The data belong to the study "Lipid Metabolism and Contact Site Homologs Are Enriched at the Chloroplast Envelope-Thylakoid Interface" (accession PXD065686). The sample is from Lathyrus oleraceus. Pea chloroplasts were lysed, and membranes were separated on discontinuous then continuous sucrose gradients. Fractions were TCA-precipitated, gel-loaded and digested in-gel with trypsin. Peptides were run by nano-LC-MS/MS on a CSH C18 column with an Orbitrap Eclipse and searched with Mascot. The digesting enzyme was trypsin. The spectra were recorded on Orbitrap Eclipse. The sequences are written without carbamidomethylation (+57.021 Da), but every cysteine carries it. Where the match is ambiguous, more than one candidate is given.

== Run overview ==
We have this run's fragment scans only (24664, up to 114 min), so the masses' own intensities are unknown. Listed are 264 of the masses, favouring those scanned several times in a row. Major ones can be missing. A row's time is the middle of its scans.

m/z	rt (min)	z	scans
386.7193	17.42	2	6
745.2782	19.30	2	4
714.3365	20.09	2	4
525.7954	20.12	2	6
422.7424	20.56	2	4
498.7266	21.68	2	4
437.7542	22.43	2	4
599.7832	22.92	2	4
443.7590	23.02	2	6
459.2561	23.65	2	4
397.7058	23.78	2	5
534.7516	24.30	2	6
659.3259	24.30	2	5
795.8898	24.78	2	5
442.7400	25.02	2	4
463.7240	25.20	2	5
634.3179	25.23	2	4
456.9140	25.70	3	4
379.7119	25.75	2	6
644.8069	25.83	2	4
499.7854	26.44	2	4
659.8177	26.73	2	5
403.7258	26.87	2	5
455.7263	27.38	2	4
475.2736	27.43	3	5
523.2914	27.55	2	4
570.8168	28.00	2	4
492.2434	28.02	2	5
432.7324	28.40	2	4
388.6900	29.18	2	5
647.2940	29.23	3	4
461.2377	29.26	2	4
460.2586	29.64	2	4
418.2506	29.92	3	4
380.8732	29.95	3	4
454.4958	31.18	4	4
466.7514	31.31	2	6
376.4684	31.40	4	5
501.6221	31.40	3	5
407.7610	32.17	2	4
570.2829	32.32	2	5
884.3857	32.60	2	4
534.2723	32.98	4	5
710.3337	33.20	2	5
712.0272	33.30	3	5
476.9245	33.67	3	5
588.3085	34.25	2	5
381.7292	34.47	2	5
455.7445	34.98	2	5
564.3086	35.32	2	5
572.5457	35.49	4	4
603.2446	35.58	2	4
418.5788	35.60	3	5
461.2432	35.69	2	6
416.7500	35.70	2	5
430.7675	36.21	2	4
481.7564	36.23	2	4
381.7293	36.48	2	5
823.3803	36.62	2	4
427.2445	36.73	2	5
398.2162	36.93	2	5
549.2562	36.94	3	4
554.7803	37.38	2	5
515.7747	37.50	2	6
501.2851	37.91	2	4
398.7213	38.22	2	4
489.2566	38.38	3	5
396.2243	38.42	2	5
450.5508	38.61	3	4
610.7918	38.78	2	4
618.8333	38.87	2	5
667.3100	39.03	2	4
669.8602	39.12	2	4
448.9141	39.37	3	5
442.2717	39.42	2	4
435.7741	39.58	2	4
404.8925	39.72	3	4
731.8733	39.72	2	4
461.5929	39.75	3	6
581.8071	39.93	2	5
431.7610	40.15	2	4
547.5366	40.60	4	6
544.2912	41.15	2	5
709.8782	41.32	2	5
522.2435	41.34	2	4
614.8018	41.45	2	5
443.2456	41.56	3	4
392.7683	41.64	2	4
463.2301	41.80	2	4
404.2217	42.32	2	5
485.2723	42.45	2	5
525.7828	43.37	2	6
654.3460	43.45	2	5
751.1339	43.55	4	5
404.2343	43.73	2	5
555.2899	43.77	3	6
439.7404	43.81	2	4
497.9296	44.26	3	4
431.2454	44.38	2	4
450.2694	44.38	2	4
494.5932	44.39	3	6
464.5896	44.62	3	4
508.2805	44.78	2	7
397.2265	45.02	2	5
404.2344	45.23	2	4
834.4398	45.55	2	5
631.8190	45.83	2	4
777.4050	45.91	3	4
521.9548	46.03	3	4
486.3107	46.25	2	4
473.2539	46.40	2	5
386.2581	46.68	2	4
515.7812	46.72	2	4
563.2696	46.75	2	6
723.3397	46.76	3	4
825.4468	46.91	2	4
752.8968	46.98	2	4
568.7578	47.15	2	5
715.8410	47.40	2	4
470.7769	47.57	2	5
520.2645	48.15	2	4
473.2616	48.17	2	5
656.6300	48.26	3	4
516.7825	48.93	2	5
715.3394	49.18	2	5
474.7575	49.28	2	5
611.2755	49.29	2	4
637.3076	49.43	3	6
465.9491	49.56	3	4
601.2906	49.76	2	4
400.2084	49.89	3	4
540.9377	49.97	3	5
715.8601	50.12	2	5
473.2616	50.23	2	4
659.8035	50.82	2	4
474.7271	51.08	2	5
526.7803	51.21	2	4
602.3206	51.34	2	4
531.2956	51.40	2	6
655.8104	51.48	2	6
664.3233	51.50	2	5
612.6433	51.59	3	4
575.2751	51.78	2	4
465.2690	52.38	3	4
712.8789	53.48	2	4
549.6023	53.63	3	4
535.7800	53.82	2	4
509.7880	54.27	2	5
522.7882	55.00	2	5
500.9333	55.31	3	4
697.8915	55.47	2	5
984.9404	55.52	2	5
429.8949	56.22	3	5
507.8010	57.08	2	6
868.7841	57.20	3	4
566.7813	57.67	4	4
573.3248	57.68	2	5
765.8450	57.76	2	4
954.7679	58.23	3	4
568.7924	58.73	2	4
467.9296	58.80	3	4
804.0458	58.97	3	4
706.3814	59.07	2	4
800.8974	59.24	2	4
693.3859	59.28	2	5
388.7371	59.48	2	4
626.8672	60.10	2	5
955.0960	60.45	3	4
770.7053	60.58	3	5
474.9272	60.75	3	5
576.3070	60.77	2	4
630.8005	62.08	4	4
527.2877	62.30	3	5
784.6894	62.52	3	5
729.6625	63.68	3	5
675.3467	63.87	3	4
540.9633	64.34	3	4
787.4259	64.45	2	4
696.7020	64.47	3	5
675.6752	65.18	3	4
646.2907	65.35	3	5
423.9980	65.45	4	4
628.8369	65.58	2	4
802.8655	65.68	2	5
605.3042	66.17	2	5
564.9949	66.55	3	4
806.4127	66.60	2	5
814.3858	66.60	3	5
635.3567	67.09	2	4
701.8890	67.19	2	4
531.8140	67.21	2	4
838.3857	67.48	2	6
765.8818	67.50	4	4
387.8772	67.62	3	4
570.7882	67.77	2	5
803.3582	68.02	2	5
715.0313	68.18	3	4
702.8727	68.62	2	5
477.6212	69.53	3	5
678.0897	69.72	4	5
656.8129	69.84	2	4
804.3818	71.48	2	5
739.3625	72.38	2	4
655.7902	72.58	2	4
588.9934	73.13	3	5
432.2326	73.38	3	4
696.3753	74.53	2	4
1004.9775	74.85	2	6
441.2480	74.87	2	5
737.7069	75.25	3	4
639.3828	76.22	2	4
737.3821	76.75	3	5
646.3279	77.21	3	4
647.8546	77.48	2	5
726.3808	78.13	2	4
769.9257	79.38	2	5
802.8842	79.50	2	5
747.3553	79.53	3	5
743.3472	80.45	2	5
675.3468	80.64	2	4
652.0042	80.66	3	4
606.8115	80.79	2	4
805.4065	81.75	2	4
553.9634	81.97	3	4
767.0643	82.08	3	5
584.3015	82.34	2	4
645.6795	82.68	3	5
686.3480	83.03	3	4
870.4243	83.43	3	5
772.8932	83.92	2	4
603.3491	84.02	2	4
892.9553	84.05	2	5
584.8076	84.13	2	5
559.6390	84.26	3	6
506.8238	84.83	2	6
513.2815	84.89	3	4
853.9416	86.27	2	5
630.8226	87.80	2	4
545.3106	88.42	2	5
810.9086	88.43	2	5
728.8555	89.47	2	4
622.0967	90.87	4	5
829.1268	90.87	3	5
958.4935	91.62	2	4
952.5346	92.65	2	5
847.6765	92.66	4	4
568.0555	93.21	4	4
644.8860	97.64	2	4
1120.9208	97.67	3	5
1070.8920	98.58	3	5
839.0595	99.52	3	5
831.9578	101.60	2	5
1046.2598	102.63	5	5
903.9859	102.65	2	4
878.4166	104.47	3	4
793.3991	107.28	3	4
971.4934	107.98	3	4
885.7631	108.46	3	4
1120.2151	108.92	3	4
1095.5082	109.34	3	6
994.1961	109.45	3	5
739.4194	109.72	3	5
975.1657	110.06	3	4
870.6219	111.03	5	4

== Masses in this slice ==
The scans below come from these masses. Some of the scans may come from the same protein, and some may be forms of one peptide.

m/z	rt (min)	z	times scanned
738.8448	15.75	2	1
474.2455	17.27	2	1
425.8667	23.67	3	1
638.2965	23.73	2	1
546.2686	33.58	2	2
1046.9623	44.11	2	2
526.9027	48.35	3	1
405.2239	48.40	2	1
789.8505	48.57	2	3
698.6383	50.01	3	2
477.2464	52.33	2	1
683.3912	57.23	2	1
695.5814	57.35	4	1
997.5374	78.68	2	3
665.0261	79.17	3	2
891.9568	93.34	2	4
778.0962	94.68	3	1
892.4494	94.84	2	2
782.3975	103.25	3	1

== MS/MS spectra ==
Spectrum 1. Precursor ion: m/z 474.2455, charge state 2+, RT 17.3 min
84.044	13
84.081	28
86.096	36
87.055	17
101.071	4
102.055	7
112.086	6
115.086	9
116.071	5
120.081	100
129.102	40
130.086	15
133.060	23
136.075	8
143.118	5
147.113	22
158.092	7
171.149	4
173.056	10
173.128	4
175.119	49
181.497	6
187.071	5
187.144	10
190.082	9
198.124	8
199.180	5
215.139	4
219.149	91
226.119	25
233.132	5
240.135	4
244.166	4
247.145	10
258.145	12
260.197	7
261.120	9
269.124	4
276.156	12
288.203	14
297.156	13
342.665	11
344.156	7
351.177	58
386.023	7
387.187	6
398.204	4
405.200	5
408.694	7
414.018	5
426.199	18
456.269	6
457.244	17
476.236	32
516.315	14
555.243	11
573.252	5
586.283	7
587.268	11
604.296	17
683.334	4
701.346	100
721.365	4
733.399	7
Leading candidate: FVPQAEEK
Conf.: 0.99
Protein: Photosynthetic NDH subunit of subcomplex B 1 (KIW84_076945, A0A9D4VZ51)
Peaks accounted for: immonium F (120.081), y6 (701.346), a2 (219.149), y6²⁺ (351.177), y1-H2O (129.102), y4 (476.236), immonium K-NH3 (84.081), int. PQ (226.119), y1 (147.113), int. PQAE (426.199), y5 (604.296), y1-NH3 (130.086), immonium E-H2O (84.044), int. PQA (297.156), y2-H2O (258.145), y2 (276.156), int. PQAEE (555.243), y5-NH3 (587.268), y6-NH3²⁺ (342.665), b2 (247.145), int. PQ-CO (198.124), immonium E (102.055), y5-H2O (586.283), y3-H2O (387.187), y3 (405.200), y6-H2O (683.334), immonium Q (101.071)

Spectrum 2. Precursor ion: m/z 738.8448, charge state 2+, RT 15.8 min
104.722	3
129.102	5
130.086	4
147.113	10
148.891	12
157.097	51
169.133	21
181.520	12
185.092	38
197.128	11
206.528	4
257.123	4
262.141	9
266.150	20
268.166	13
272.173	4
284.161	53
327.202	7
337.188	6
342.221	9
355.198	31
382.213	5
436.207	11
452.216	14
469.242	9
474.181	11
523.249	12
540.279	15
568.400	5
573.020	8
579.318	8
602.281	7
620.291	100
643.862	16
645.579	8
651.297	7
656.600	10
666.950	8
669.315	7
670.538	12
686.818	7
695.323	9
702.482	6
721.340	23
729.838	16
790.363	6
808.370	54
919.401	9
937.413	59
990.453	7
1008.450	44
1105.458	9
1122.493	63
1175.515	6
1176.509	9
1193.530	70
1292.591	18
Leading candidate: SPVANAESTPSSSDK
Conf.: 0.99
Protein: Uncharacterized protein (KIW84_055101, A0A9D4WX60)
Peaks accounted for: y6 (620.291), y12 (1193.530), y11 (1122.493), y9 (937.413), y8 (808.370), b3 (284.161), a2 (157.097), y10 (1008.450), b2 (185.092), b4 (355.198), y7 (721.340), int. PV-CO (169.133), b3-H2O (266.150), y13 (1292.591), p-H2O²⁺ (729.838), b6 (540.279), b5-NH3 (452.216), int. PVA (268.166), b6-NH3 (523.249), y4 (436.207), int. PV (197.128), int. PSSSD (474.181), y1 (147.113), y14²⁺ (695.323), y2 (262.141), b5 (469.242), y11-NH3 (1105.458), y9-H2O (919.401), y12-NH3 (1176.509), y6-H2O (602.281), b7 (669.315), y14-NH3²⁺ (686.818), a4 (327.202), y8-H2O (790.363), b4-H2O (337.188), y12-H2O (1175.515), y1-H2O (129.102), int. ANA (257.123), y1-NH3 (130.086)

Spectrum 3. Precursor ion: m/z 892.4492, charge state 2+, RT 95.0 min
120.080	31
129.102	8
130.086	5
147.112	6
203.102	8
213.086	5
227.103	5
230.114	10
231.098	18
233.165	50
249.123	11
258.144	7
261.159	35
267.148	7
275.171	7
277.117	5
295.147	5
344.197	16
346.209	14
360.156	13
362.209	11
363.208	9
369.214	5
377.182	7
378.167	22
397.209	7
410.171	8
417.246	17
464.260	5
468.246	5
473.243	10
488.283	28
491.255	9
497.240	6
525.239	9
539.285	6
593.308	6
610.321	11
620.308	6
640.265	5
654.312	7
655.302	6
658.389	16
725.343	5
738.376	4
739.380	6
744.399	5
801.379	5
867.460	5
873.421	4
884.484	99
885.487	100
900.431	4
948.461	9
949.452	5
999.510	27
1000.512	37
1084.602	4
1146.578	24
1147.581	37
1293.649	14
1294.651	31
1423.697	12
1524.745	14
Leading candidate: IFTQ[+0.9840]FFDPEGIAAAQK
Conf.: 0.99
Protein: Uncharacterized protein (KIW84_076220, A0A9D4VXI3)
Peaks accounted for: y9+i (885.487), y9 (884.484), a2 (233.165), b2 (261.159), immonium F (120.080), y5 (488.283), y10 (999.510), y11 (1146.578), int. FTQ[+0.9840] (378.167), int. TQ[+0.9840] (231.098), y4 (417.246), b3-H2O (344.197), y7 (658.389), y12 (1293.649), y3 (346.209), int. FDP (360.156), b3 (362.209), int. FT (249.123), b4-H2O (473.243), b4 (491.255), y1-H2O (129.102), int. FFD (410.171), int. TQ[+0.9840]-CO (203.102), int. FF-CO (267.148), int. PEGI (397.209), y2-NH3 (258.144), y2 (275.171), y1 (147.112), b5-H2O (620.308), int. PEGIAA (539.285), y9-NH3 (867.460), int. DP (213.086), int. PE (227.103), int. Q[+0.9840]F (277.117), int. PEGIA (468.246), y1-NH3 (130.086), int. FF (295.147)

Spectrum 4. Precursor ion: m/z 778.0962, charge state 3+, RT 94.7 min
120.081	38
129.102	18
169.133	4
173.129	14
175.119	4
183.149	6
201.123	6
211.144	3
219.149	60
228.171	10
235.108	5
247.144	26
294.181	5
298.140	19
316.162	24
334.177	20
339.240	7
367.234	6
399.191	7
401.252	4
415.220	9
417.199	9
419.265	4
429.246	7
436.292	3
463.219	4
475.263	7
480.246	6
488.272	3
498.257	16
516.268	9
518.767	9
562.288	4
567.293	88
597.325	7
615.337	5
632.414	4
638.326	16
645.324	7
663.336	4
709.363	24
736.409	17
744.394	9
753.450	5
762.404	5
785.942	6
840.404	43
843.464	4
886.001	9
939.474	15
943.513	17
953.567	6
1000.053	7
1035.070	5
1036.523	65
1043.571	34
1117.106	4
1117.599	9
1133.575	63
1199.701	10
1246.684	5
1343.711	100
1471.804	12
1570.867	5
Leading candidate: VFSIDTVVKPLPPVMAYNVSR
Conf.: 0.99
Protein: Uncharacterized protein (KIW84_076220, A0A9D4VXI3)
Peaks accounted for: y12 (1343.711), y10²⁺ (567.293), y9 (1036.523), y10 (1133.575), a2 (219.149), y7 (840.404), immonium F (120.081), y19²⁺ (1043.571), b2 (247.144), y6 (709.363), b3-H2O (316.162), b3 (334.177), y17²⁺ (943.513), y13²⁺ (736.409), y5 (638.326), y8 (939.474), int. SI-CO (173.129), y13 (1471.804), int. VK (228.171), b11 (1199.701), int. DTVV (415.220), y20²⁺+i (1117.599), y16²⁺ (886.001), b7-H2O (744.394), y9²⁺ (518.767), int. SIDT (417.199), y18²⁺ (1000.053), b6-H2O (645.324), b4-H2O (429.246), y4 (475.263), int. KPL (339.240), int. SI (201.123), y14²⁺ (785.942), int. PL-CO (183.149), int. PPV (294.181), int. FS (235.108), b7 (762.404), y14 (1570.867), int. FSID (463.219), y20²⁺ (1117.106), b6 (663.336), b8-H2O (843.464), y1 (175.119), b5 (562.288), int. PL (211.144), int. KPLP (436.292)

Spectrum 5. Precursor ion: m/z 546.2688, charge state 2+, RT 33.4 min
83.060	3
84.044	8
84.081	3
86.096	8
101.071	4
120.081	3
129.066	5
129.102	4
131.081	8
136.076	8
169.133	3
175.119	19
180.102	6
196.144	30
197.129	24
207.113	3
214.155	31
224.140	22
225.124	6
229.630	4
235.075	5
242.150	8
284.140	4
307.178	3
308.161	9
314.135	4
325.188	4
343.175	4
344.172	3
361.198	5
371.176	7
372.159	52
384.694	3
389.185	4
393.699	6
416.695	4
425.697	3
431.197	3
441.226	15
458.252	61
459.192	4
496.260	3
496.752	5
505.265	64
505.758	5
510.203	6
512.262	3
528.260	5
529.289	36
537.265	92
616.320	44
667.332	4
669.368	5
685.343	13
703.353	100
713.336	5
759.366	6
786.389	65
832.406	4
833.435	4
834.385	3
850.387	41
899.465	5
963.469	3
Leading candidate: QLM[+15.9949]SSAPWR
Conf.: 0.99
Protein: Uncharacterized protein (KIW84_076220, A0A9D4VXI3)
Peaks accounted for: y6 (703.353), p-H2O²⁺ (537.265), y7-CH4SO (786.389), y3 (458.252), b3-NH3 (372.159), y5 (616.320), y7 (850.387), y4 (529.289), a2 (214.155), b2-H2O (224.140), y1 (175.119), y3-NH3 (441.226), y6-H2O (685.343), immonium Q-NH3 (84.044), b2 (242.150), immonium L/I (86.096), b3-H2O (371.176), y7-CH4SO²⁺ (393.699), b2-NH3 (225.124), y2 (361.198), int. M[+15.9949]S (235.075), b4-NH3 (459.192), y6-H2O²⁺ (343.175), y7-H2O²⁺ (416.695), b3 (389.185), int. PW (284.140), b3-CH4SO (325.188), a1 (101.071), y7²⁺ (425.697), y4-NH3 (512.262), y2-NH3 (344.172), y8 (963.469)

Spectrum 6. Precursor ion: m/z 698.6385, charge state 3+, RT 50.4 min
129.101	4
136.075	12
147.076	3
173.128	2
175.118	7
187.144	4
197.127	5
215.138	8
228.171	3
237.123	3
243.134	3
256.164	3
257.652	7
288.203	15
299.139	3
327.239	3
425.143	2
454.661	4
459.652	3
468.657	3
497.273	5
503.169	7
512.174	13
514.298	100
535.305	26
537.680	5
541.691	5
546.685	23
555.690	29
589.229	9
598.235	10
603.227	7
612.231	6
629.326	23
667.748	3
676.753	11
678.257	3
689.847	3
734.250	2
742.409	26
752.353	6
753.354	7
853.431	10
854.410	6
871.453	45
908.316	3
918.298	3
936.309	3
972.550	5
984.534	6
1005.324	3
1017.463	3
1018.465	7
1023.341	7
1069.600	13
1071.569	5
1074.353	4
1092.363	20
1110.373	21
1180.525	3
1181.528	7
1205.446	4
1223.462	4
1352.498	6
Leading candidate: SSNHN[+0.9840]HDDDSIEIDPELR
Conf.: 0.50
Lower-ranked matches: SSN[+0.9840]HNHDDDSIEIDPELR (prob. 0.45)
Too few site-determining ions to place the modification firmly.
Protein: Uncharacterized protein (KIW84_076220, A0A9D4VXI3)
Peaks accounted for (top candidate): y4 (514.298), y7 (871.453), b10²⁺ (555.690), y6 (742.409), y5 (629.326), b10-H2O²⁺ (546.685), b10 (1110.373), b10-H2O (1092.363), y2 (288.203), b9²⁺ (512.174), b12²⁺ (676.753), int. IE-CO (215.138), b9 (1023.341), y1 (175.118), y4²⁺ (257.652), b9-H2O²⁺ (503.169), b11-H2O²⁺ (603.227), y8 (984.534), b11²⁺ (612.231), b12 (1352.498), y9 (1071.569), y4-NH3 (497.273), b11-H2O (1205.446), b8²⁺ (454.661), b11 (1223.462), b12-H2O²⁺ (667.748), int. IE (243.134), b8 (908.316), b9-H2O (1005.324), b6 (678.257), a2 (147.076)

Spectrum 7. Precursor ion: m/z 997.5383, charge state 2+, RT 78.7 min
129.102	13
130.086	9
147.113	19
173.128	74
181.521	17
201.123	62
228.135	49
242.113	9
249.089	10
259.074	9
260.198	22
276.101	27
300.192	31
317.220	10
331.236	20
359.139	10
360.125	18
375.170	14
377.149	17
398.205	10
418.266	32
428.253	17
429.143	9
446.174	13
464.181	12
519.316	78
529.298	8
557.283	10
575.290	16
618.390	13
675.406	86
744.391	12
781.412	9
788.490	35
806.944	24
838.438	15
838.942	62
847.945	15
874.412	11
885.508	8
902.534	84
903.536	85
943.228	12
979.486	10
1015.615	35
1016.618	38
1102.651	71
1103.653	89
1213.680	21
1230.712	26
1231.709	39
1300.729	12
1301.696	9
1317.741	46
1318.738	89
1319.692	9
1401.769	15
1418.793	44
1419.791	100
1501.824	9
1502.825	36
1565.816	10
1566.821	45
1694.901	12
Leading candidate: SLVQM[+15.9949]TSQSINLGVTSAIK at M+1
Conf.: 0.99
Protein: Uncharacterized protein (KIW84_034573, A0A9D4Y346)
Peaks accounted for: y14+i (1419.791), y13+i (1318.738), y11+i (1103.653), y7 (675.406), y9+i (903.536), y9 (902.534), y5 (519.316), a2 (173.128), y11 (1102.651), b2 (201.123), y16-NH3²⁺ (838.942), int. VQ (228.135), y13 (1317.741), y15+i (1566.821), y14 (1418.793), y12+i (1231.709), y10+i (1016.618), y15-CH4SO+i (1502.825), y8 (788.490), y10 (1015.615), y4 (418.266), b3 (300.192), int. QM[+15.9949] (276.101), y12 (1230.712), y2 (260.198), y12-NH3 (1213.680), y3 (331.236), y1 (147.113), b4 (428.253), int. QM[+15.9949]T (377.149), b5 (575.290), y14-NH3 (1401.769), y16-H2O²⁺ (838.438), int. VQM[+15.9949] (375.170), y6 (618.390), y1-H2O (129.102), y13-NH3 (1300.729), int. QM[+15.9949]TS (464.181), y15 (1565.816), b5-H2O (557.283), int. M[+15.9949]T (249.089), int. QM[+15.9949]T-H2O (359.139), y1-NH3 (130.086), y15-CH4SO (1501.824), y9-NH3 (885.508)

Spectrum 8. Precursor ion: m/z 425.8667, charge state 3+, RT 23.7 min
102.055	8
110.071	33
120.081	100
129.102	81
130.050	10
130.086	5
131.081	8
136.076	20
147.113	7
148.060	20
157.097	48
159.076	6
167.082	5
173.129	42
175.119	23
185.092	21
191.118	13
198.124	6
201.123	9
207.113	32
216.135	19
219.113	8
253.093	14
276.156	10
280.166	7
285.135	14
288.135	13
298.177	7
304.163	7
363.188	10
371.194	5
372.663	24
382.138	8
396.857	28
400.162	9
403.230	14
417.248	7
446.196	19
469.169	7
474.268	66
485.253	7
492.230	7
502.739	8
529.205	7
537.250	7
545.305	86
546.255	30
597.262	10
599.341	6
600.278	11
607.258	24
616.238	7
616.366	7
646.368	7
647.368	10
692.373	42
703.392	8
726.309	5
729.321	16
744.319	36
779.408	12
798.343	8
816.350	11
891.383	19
Leading candidate: SPSLFHDESKE
Conf.: 0.99
Protein: Uncharacterized protein (KIW84_034573, A0A9D4Y346)
Peaks accounted for: immonium F (120.081), a2 (157.097), y6 (744.319), immonium H (110.071), y9²⁺ (546.255), y10³⁺ (396.857), y6²⁺ (372.663), y5 (607.258), b2 (185.092), y1 (148.060), y7 (891.383), y7²⁺ (446.196), y1-H2O (130.050), y3 (363.188), y2 (276.156), int. FHD (400.162), y8²⁺ (502.739), int. HDE (382.138), immonium E (102.055), int. HDES (469.169), int. PSL (298.177), y4 (492.230), int. FHDE (529.205), int. SLFH (485.253), y9-H2O²⁺ (537.250), int. PSL-H2O (280.166), b2-H2O (167.082), y6-H2O (726.309)
Further peaks fit a co-eluting peptide: ASFAAVER, charge 2, m/z 425.72; its peaks: b2 (159.076), y1 (175.119), y2 (304.163), y3 (403.230), y4 (474.268), y5 (545.305), y6 (692.373), y7 (779.408)

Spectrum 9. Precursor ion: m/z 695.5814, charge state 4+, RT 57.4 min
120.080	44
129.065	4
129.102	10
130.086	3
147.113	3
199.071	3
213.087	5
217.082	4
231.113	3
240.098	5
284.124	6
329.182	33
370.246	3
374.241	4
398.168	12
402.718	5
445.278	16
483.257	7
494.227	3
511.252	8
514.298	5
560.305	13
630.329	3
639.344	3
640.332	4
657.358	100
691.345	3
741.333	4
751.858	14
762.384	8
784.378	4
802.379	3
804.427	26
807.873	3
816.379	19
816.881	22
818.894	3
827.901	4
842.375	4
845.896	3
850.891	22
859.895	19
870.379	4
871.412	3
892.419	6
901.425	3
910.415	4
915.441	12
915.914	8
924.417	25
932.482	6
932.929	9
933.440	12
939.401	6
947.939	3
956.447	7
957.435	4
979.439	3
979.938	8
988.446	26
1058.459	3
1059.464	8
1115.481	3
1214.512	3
Leading candidate: KQLM[+15.9949]SSAPWRGEDESEQFPDANLK
Conf.: 0.99
Protein: Uncharacterized protein (KIW84_076220, A0A9D4VXI3)
Peaks accounted for: y6 (657.358), b2-H2O²⁺ (120.080), y6²⁺ (329.182), y7 (804.427), b17²⁺ (988.446), b16²⁺ (924.417), b14²⁺+i (816.881), b15-H2O²⁺ (850.891), b15²⁺ (859.895), b14²⁺ (816.379), y4 (445.278), b13²⁺ (751.858), y5 (560.305), int. PDAN (398.168), y1-H2O (129.102), b7 (762.384), int. PDANL (511.252), b17-NH3²⁺ (979.938), int. PDA (284.124), y8 (932.482), y7²⁺ (402.718), int. PD (213.087), y6-NH3 (640.332), int. PWRGED (741.333), y3 (374.241), int. ES (217.082), b17-H2O²⁺ (979.439), y1 (147.113), b3 (370.246), int. ES-H2O (199.071), b14-NH3²⁺ (807.873), b6 (691.345), y1-NH3 (130.086), y6-H2O (639.344)

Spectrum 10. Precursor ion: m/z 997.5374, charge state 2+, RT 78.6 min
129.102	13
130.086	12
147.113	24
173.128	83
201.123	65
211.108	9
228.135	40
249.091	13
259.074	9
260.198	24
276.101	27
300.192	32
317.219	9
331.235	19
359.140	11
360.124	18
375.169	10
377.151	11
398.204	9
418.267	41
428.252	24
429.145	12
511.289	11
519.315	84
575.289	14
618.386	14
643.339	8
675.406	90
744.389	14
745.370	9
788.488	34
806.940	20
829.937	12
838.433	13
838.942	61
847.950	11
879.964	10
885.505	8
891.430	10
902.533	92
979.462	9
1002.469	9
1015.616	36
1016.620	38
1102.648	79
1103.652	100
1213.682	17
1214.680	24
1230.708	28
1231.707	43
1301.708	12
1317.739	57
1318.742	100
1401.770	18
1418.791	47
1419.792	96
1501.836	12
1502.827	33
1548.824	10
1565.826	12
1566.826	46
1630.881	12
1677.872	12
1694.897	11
Leading candidate: SLVQM[+15.9949]TSQSINLGVTSAIK at M+1
Conf.: 0.99
Protein: Uncharacterized protein (KIW84_034573, A0A9D4Y346)
Peaks accounted for: y11+i (1103.652), y13+i (1318.742), y14+i (1419.792), y9 (902.533), y7 (675.406), y5 (519.315), a2 (173.128), y11 (1102.648), b2 (201.123), y16-H2O²⁺+i (838.942), y13 (1317.739), y14 (1418.791), y15+i (1566.826), y12+i (1231.707), y4 (418.267), int. VQ (228.135), y10+i (1016.620), y10 (1015.616), y8 (788.488), b3 (300.192), y12 (1230.708), int. QM[+15.9949] (276.101), y12-NH3+i (1214.680), y2 (260.198), b4 (428.252), y1 (147.113), y3 (331.235), y14-NH3 (1401.770), y12-NH3 (1213.682), b5 (575.289), y6 (618.386), int. M[+15.9949]T (249.091), y16-H2O²⁺ (838.433), y1-H2O (129.102), y1-NH3 (130.086), y15 (1565.826), b5-CH4SO (511.289), int. QM[+15.9949]T-H2O (359.140), int. QM[+15.9949]T (377.151), b8 (891.430), int. VQM[+15.9949] (375.169), y9-NH3 (885.505)

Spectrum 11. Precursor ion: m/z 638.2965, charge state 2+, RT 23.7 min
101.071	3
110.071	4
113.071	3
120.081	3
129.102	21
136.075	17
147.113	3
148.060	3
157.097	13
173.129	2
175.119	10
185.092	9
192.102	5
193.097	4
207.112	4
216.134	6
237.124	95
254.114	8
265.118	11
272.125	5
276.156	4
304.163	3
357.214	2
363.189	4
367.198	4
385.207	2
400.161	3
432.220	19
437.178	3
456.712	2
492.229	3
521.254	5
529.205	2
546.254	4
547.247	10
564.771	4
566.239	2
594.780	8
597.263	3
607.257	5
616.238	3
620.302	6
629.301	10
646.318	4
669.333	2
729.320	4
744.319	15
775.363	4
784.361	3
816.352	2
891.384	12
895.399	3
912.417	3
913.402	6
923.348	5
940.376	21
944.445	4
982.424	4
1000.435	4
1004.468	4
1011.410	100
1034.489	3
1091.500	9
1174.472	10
Same neutral mass as scan 8, at another charge and at about the same time. Shared peaks include that scan's y1, y2, y3, y4, y5, y6, y7 and y9²⁺.
Leading candidate: SPSLFHDESKE
Conf.: 0.99
Protein: Uncharacterized protein (KIW84_034573, A0A9D4Y346)
Peaks accounted for: y6 (744.319), a2 (157.097), y7 (891.384), y9 (1091.500), b2 (185.092), y10²⁺ (594.780), b3-H2O (254.114), b8 (913.402), b3 (272.125), y5 (607.257), y3 (363.189), immonium H (110.071), y8 (1004.468), y2 (276.156), b4-H2O (367.198), b9-H2O (982.424), b9 (1000.435), b10²⁺ (564.771), y9²⁺ (546.254), immonium F (120.081), y4 (492.229), b7 (784.361), y1 (148.060), b8-H2O (895.399), int. FHD (400.161), b4 (385.207), int. FHDE (529.205), b6 (669.333), a4 (357.214)

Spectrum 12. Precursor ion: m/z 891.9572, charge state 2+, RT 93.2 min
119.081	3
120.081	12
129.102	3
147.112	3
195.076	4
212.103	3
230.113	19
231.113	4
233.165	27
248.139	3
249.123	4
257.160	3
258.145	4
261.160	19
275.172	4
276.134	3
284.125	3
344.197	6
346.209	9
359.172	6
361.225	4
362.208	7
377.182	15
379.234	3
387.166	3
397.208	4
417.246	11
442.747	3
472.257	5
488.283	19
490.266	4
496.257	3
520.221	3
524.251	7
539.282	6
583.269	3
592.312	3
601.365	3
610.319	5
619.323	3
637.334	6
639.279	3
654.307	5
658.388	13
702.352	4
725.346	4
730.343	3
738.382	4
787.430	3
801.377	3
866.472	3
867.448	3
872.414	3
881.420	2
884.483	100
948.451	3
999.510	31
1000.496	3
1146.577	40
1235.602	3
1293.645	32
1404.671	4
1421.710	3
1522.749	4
Relative to scan 3, the neutral mass is about 0.98 Da lighter. Recurring here: that scan's y3, y4, y5, y7, y9, y10, y11 and y12. Shifted by that mass: that scan's b4 to 490.266.
Leading candidate: IFTQFFDPEGIAAAQK
Conf.: 0.99
Protein: Uncharacterized protein (KIW84_076220, A0A9D4VXI3)
Peaks accounted for: y9 (884.483), y11 (1146.577), y12 (1293.645), y10 (999.510), a2 (233.165), b2 (261.160), int. TQ (230.113), y5 (488.283), int. FTQ (377.182), y7 (658.388), immonium F (120.081), y4 (417.246), y3 (346.209), int. FTQF (524.251), b3 (362.208), int. FTQ-H2O (359.172), b5 (637.334), b3-H2O (344.197), int. PEGIAA (539.282), b4-H2O (472.257), y13-H2O²⁺ (702.352), int. FT-H2O (231.113), y2 (275.172), y2-NH3 (258.145), y13-NH3 (1404.671), y14 (1522.749), int. FT (249.123), b4 (490.266), int. PEGI (397.208), int. TQ-H2O (212.103), int. PEG (284.125), y13 (1421.710), y9-H2O (866.472), int. QF (276.134), y1 (147.112), int. QF-CO (248.139), y1-H2O (129.102), y6 (601.365), y2-H2O (257.160), b5-H2O (619.323), y8 (787.430), y9²⁺ (442.747), b7-H2O (881.420)

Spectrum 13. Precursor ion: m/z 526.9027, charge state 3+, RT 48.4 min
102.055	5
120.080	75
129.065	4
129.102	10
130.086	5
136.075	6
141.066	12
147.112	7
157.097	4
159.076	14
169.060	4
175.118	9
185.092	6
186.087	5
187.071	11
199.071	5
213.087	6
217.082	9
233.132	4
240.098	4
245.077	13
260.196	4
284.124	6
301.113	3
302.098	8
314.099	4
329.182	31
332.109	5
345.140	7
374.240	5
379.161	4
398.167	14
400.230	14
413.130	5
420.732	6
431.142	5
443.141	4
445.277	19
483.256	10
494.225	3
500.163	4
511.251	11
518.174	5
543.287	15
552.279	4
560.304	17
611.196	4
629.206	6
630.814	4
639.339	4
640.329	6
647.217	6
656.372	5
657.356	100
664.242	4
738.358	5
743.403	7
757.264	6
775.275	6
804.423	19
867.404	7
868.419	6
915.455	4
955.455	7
Against scan 9, this peptide measures about 1200.61 Da lighter. Shared peaks include that scan's y1, y3, y4, y5, y6, y6²⁺ and y7.
Leading candidate: GEDESEQFPDANLK
Conf.: 0.99
Protein: Uncharacterized protein (KIW84_076220, A0A9D4VXI3)
Peaks accounted for: y6 (657.356), immonium F (120.080), y6²⁺ (329.182), y4 (445.277), y7 (804.423), y5 (560.304), int. PDAN (398.167), a2 (159.076), int. ED (245.077), int. PDANL (511.251), b2 (187.071), y1-H2O (129.102), int. ES (217.082), b3 (302.098), int. SEQ (345.140), y1 (147.112), int. PD (213.087), int. PD-CO (185.092), b7 (775.275), b7-H2O (757.264), int. PDA (284.124), b6 (647.217), b6-H2O (629.206), y6-NH3 (640.329), int. DES (332.109), int. AN (186.087), b4 (431.142), b4-H2O (413.130), b5 (518.174), int. ES-H2O (199.071), y3 (374.240), immonium E (102.055), y1-NH3 (130.086), b5-H2O (500.163), y6-H2O (639.339), int. DES-H2O (314.099), y8-NH3 (915.455), y2 (260.196), b2-H2O (169.060), int. DAN (301.113)

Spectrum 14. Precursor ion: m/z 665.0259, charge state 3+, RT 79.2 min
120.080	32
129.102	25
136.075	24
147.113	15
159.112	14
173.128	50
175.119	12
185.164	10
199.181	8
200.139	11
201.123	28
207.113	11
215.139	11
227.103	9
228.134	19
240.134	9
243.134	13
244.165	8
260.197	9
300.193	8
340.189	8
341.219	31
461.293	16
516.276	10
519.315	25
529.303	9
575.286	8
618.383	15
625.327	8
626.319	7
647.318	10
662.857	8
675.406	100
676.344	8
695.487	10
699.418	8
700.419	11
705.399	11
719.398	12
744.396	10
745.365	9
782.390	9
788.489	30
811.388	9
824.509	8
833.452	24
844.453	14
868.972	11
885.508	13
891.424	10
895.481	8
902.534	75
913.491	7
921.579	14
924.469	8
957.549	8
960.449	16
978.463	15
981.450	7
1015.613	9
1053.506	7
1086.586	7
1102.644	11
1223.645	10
Leading candidate: SLVQM[+15.9949]TSQSINLGVTSAIK
Conf.: 0.99
Protein: Uncharacterized protein (KIW84_034573, A0A9D4Y346)
Peaks accounted for: y7 (675.406), y9 (902.534), a2 (173.128), int. LVQ (341.219), y8 (788.489), b2 (201.123), y1-H2O (129.102), y5 (519.315), int. VQ (228.134), b9-H2O (960.449), b9 (978.463), y6 (618.383), y1 (147.113), y9-NH3 (885.508), y11 (1102.644), int. VQ-CO (200.139), b8 (891.424), y2 (260.197), y10 (1015.613), b7-H2O (745.365), b5 (575.286), b3 (300.193), b6 (676.344)

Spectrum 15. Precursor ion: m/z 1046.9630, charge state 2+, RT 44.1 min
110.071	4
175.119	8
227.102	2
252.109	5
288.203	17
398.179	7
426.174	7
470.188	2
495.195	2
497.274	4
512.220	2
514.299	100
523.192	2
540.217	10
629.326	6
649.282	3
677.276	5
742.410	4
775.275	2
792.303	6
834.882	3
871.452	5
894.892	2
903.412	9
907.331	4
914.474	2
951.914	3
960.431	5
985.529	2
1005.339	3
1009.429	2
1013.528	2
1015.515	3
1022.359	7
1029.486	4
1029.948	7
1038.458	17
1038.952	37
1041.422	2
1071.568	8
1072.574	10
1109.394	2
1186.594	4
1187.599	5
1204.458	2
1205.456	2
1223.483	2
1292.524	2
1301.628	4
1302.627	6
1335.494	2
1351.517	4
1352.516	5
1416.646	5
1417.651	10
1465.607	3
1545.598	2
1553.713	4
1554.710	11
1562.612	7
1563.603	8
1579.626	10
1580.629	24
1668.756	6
Leading candidate: SSNHNHDDDSIEIDPELR
Conf.: 0.99
Protein: Uncharacterized protein (KIW84_076220, A0A9D4VXI3)
Peaks accounted for: y4 (514.299), p-NH3²⁺+i (1038.952), y2 (288.203), p-NH3²⁺ (1038.458), b5 (540.217), b14 (1579.626), y9+i (1072.574), y9 (1071.568), y1 (175.119), b14-NH3+i (1563.603), b9 (1022.359), a4 (398.179), b14-NH3 (1562.612), b4 (426.174), y5 (629.326), y11+i (1302.627), b7 (792.303), b6 (677.276), y10+i (1187.599), y7 (871.452), y12 (1416.646), b12+i (1352.516), int. NH (252.109), immonium H (110.071), b8 (907.331), y4-NH3 (497.274), y10 (1186.594), y11 (1301.628), y6 (742.410), b12 (1351.517), y13 (1553.713), a6 (649.282), b9-NH3 (1005.339), b11-NH3 (1205.456), a5 (512.220), b5-NH3 (523.192), b7-NH3 (775.275), b10 (1109.394), b11-H2O (1204.458), int. PE (227.102)

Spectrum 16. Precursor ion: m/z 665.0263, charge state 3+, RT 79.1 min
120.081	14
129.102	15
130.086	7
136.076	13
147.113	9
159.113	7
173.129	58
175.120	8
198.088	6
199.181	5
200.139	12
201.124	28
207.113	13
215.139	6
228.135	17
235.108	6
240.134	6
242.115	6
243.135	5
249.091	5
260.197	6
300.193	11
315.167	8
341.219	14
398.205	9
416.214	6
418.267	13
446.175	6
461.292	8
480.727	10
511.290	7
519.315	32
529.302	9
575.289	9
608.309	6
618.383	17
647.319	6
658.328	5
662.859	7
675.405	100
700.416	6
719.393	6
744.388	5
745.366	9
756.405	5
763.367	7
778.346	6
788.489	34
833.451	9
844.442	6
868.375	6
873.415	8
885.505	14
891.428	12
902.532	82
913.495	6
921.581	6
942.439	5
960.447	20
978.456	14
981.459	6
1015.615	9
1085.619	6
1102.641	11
Same precursor as scan 14 and at about the same time. The peaks in common include scan 14's y2, y5, y6, y7, y8, y9, y10 and y11.
Leading candidate: SLVQM[+15.9949]TSQSINLGVTSAIK
Conf.: 0.99
Protein: Uncharacterized protein (KIW84_034573, A0A9D4Y346)
Peaks accounted for: y7 (675.405), y9 (902.532), a2 (173.129), y8 (788.489), y5 (519.315), b2 (201.124), b9-H2O (960.447), int. VQ (228.135), y6 (618.383), y1-H2O (129.102), y9-NH3 (885.505), b9 (978.456), int. LVQ (341.219), y4 (418.267), int. VQ-CO (200.139), b8 (891.428), b3 (300.193), y11 (1102.641), y1 (147.113), y10 (1015.615), b5 (575.289), int. SIN (315.167), b8-H2O (873.415), b7 (763.367), y1-NH3 (130.086), b5-CH4SO (511.290), int. SQSI (416.214), y2 (260.197), y11-NH3 (1085.619), b6-H2O (658.328), int. M[+15.9949]T (249.091)

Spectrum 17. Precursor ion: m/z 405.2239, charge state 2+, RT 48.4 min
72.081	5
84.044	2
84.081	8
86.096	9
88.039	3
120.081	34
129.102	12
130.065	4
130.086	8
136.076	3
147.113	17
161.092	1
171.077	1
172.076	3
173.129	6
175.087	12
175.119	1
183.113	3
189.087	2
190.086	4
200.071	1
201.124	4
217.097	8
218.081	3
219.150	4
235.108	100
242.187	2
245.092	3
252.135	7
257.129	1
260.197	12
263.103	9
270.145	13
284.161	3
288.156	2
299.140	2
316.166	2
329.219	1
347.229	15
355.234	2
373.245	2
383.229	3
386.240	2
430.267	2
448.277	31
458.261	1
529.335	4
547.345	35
Leading candidate: DFVTSLK
Conf.: 0.99
Protein: Uncharacterized protein (KIW84_034573, A0A9D4Y346)
Peaks accounted for: a2 (235.108), y5 (547.345), immonium F (120.081), y4 (448.277), y1 (147.113), y3 (347.229), int. VTS-H2O (270.145), y2 (260.197), y1-H2O (129.102), immonium L/I (86.096), b2 (263.103), y1-NH3 (130.086), immonium K-NH3 (84.081), int. VT-CO (173.129), immonium V (72.081), y5-H2O (529.335), int. VT (201.124), b2-H2O (245.092), int. VT-H2O (183.113), a1 (88.039), y4-H2O (430.267), y2-H2O (242.187), int. VTS (288.156), int. TS (189.087), y3-H2O (329.219), int. TS-CO (161.092), int. TS-H2O (171.077)

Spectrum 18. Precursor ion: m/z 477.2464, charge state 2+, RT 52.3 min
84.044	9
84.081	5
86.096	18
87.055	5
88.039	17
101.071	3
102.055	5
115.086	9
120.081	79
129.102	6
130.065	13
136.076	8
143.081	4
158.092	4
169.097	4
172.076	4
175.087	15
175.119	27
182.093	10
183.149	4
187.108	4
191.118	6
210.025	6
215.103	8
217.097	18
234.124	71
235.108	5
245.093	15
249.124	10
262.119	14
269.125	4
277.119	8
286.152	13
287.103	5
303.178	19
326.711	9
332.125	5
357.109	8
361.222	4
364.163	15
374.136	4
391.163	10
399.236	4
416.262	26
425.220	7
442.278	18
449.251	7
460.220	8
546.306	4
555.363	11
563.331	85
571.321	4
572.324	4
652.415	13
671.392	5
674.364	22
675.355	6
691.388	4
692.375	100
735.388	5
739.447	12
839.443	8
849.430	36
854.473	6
Leading candidate: NFQ[+0.9840]FIQR
Conf.: 0.99
Protein: Uncharacterized protein (KIW84_076220, A0A9D4VXI3)
Peaks accounted for: y5 (692.375), y4 (563.331), immonium F (120.081), a2 (234.124), y1 (175.119), y3 (416.262), y2 (303.178), immonium L/I (86.096), b2-NH3 (245.093), b2 (262.119), y2-NH3 (286.152), b3 (391.163), int. FQ[+0.9840]-CO (249.124), immonium Q-NH3 (84.044), int. FQ[+0.9840] (277.119), y6 (839.443), a1 (87.055), y3-NH3 (399.236), y4-NH3 (546.306), y1-NH3 (158.092), b3-NH3 (374.136), immonium Q (101.071)

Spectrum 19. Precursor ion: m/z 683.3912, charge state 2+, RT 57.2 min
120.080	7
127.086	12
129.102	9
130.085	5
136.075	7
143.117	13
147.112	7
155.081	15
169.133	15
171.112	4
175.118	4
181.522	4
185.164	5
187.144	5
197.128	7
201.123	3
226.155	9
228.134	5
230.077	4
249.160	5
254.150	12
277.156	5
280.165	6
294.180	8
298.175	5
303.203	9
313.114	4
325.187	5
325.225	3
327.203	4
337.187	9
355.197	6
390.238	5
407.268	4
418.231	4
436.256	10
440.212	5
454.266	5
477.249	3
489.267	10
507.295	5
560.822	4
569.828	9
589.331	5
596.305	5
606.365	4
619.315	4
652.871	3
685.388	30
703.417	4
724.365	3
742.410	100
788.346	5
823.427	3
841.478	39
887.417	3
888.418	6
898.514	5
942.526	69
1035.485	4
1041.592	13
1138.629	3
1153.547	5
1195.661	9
Leading candidate: AVGPVTVGPVADGVK
Conf.: 0.99
Protein: Uncharacterized protein (KIW84_055101, A0A9D4WX60)
Peaks accounted for: y8 (742.410), y10 (942.526), y9 (841.478), y7 (685.388), int. GP (155.081), int. PV-CO (169.133), y11 (1041.592), a2 (143.117), int. VGP (254.150), int. GP-CO (127.086), y5 (489.267), y3 (303.203), y1-H2O (129.102), y12²⁺ (569.828), y13 (1195.661), y1 (147.112), int. PV (197.128), int. PVT-H2O (280.165), int. GPVT (355.197), int. PVT (298.175), b6-H2O (507.295), int. PVADG (440.212), int. PVTVG (454.266), b4 (325.187), y1-NH3 (130.085), y13-H2O²⁺ (589.331), b3 (228.134), y4 (418.231), b2 (171.112), b7-H2O (606.365), y12-H2O²⁺ (560.822), int. VT (201.123)

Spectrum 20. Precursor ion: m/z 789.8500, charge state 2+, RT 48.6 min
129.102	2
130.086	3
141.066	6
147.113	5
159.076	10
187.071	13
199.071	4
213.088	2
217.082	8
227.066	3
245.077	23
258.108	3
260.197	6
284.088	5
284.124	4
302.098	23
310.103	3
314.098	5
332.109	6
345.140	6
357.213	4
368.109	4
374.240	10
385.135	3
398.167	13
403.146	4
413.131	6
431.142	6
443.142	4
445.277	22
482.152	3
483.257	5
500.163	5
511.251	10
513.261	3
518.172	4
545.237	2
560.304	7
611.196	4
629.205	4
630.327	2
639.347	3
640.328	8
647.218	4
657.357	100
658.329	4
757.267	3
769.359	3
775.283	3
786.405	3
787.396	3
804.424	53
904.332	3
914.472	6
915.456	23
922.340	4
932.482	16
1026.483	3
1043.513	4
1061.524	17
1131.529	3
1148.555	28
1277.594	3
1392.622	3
The same neutral mass as scan 13, at another charge and at about the same time. The peaks in common include scan 13's b6, y1, y2, y3, y4, y5, y6 and y7.
Leading candidate: GEDESEQFPDANLK
Conf.: 0.99
Protein: Uncharacterized protein (KIW84_076220, A0A9D4VXI3)
Peaks accounted for: y6 (657.357), y7 (804.424), y10 (1148.555), int. ED (245.077), b3 (302.098), y8-NH3 (915.456), y4 (445.277), y9 (1061.524), y8 (932.482), b2 (187.071), int. PDAN (398.167), a2 (159.076), int. PDANL (511.251), y3 (374.240), int. ES (217.082), y6-NH3 (640.328), y5 (560.304), b4-H2O (413.131), int. DES (332.109), int. SEQ (345.140), b4 (431.142), y8-H2O (914.472), y2 (260.197), int. DES-H2O (314.098), y1 (147.113), b3-H2O (284.088), b5-H2O (500.163), a4 (403.146), y9-H2O (1043.513), int. PDA (284.124), b6-H2O (629.205), int. ES-H2O (199.071), b5 (518.172), b8 (922.340), b6 (647.218), y3-NH3 (357.213), int. ED-H2O (227.066), b8-H2O (904.332), y7-NH3 (787.396), y12 (1392.622), y6-H2O (639.347), y11 (1277.594), y10-NH3 (1131.529), int. EQ (258.108), y1-NH3 (130.086), b7-H2O (757.267), int. PD (213.088), y1-H2O (129.102)

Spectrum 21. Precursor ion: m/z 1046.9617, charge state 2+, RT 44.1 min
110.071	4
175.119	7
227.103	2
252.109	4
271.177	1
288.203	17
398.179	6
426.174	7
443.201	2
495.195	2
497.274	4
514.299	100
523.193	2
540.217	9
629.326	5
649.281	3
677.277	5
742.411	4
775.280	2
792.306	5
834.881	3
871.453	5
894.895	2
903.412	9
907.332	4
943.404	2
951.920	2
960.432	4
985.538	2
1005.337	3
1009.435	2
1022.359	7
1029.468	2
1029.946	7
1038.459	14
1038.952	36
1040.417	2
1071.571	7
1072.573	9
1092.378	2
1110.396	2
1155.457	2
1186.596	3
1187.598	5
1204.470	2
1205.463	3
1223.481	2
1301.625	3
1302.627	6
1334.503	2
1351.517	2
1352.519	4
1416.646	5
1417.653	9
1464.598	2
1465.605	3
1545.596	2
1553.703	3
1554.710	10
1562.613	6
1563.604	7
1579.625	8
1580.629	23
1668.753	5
Same precursor as scan 15 and at about the same time. Recurring here: that scan's y5, y6, y7, y9, y10, y11, y12 and y13.
Leading candidate: SSNHNHDDDSIEIDPELR
Conf.: 0.99
Protein: Uncharacterized protein (KIW84_076220, A0A9D4VXI3)
Peaks accounted for: y4 (514.299), y2 (288.203), p-NH3²⁺ (1038.459), y9+i (1072.573), b5 (540.217), b14 (1579.625), b14-NH3+i (1563.604), y1 (175.119), y9 (1071.571), b9 (1022.359), b4 (426.174), a4 (398.179), b14-NH3 (1562.613), b6 (677.277), y10+i (1187.598), y5 (629.326), y7 (871.453), b7 (792.306), y12 (1416.646), int. NH (252.109), y4-NH3 (497.274), immonium H (110.071), b8 (907.332), y6 (742.411), y10 (1186.596), y13 (1553.703), y11 (1301.625), a6 (649.281), b9-NH3 (1005.337), b7-NH3 (775.280), b12 (1351.517), b5-NH3 (523.193), b13 (1464.598), b11-H2O (1204.470), b12-NH3 (1334.503), int. PE (227.103), y2-NH3 (271.177)

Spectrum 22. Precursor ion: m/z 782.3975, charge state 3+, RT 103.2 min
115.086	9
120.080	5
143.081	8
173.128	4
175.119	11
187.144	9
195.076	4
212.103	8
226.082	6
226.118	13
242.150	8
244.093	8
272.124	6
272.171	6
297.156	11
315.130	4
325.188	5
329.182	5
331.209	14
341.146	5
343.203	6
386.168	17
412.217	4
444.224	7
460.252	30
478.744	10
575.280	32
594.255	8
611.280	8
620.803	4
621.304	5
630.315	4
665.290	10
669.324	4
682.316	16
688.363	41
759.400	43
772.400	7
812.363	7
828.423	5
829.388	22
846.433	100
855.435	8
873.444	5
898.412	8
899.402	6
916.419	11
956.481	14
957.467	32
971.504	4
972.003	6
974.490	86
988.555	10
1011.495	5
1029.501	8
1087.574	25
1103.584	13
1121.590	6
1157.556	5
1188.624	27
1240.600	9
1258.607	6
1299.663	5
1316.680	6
Leading candidate: AAENPQAFSLQTLQSALDEGVR
Conf.: 0.99
Protein: Uncharacterized protein (KIW84_034573, A0A9D4Y346)
Peaks accounted for: y8 (846.433), y9 (974.490), y7 (759.400), y6 (688.363), y9-NH3 (957.467), y5 (575.280), y4 (460.252), y11 (1188.624), y10 (1087.574), b8 (829.388), b4 (386.168), b7 (682.316), y9-H2O (956.481), y3 (331.209), int. PQ (226.118), y1 (175.119), b9 (916.419), int. PQA (297.156), b7-NH3 (665.290), y9-H2O²⁺ (478.744), a2 (115.086), b12-H2O (1240.600), b6 (611.280), int. EN (244.093), b6-NH3 (594.255), b9-H2O (898.412), b2 (143.081), int. LQ (242.150), int. NP (212.103), b10 (1029.501), int. PQAF (444.224), b8-NH3 (812.363), int. EN-H2O (226.082), y12 (1316.680), b3 (272.124), y18-NH3²⁺ (972.003), b12 (1258.607), b10-H2O (1011.495), b11 (1157.556), int. SLQ (329.182), y8-H2O (828.423), immonium F (120.080), int. ENP (341.146), y12-NH3 (1299.663), y18-H2O²⁺ (971.504), int. AEN (315.130)

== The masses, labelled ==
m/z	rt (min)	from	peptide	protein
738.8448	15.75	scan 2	SPVANAESTPSSSDK	Uncharacterized protein (A0A9D4WX60)
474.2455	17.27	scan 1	FVPQAEEK	Photosynthetic NDH subunit of subcomplex B 1 (A0A9D4VZ51)
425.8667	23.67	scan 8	SPSLFHDESKE	Uncharacterized protein (A0A9D4Y346)
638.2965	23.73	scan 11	SPSLFHDESKE	Uncharacterized protein (A0A9D4Y346)
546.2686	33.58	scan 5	QLM[+15.9949]SSAPWR	Uncharacterized protein (A0A9D4VXI3)
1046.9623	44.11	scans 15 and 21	SSNHNHDDDSIEIDPELR	Uncharacterized protein (A0A9D4VXI3)
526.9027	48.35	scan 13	GEDESEQFPDANLK	Uncharacterized protein (A0A9D4VXI3)
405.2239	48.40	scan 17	DFVTSLK	Uncharacterized protein (A0A9D4Y346)
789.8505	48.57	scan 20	GEDESEQFPDANLK	Uncharacterized protein (A0A9D4VXI3)
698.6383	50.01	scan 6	SSNHN[+0.9840]HDDDSIEIDPELR (site uncertain)	Uncharacterized protein (A0A9D4VXI3)
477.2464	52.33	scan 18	NFQ[+0.9840]FIQR	Uncharacterized protein (A0A9D4VXI3)
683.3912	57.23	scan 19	AVGPVTVGPVADGVK	Uncharacterized protein (A0A9D4WX60)
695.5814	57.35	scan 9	KQLM[+15.9949]SSAPWRGEDESEQFPDANLK	Uncharacterized protein (A0A9D4VXI3)
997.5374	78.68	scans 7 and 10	SLVQM[+15.9949]TSQSINLGVTSAIK at M+1	Uncharacterized protein (A0A9D4Y346)
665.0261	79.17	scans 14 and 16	SLVQM[+15.9949]TSQSINLGVTSAIK	Uncharacterized protein (A0A9D4Y346)
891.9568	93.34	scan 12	IFTQFFDPEGIAAAQK	Uncharacterized protein (A0A9D4VXI3)
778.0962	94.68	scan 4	VFSIDTVVKPLPPVMAYNVSR	Uncharacterized protein (A0A9D4VXI3)
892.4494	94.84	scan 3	IFTQ[+0.9840]FFDPEGIAAAQK	Uncharacterized protein (A0A9D4VXI3)
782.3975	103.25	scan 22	AAENPQAFSLQTLQSALDEGVR	Uncharacterized protein (A0A9D4Y346)

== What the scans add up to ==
- Scans 2 and 19: 2 peptides of Uncharacterized protein (KIW84_055101, A0A9D4WX60). These scans cover residues 382-396 and 626-640 of its 674 residues.
- Scans 3, 4, 5, 6, 9, 12, 13, 15, 18, 20 and 21: 7 peptides of Uncharacterized protein (KIW84_076220, A0A9D4VXI3). These scans cover residues 7-30, 48-65, 71-98 and 106-121 of its 135 residues.
- Scans 7, 8, 10, 11, 14, 16, 17 and 22: 4 peptides of Uncharacterized protein (KIW84_034573, A0A9D4Y346). These scans cover residues 56-103 and 115-125 of its 125 residues.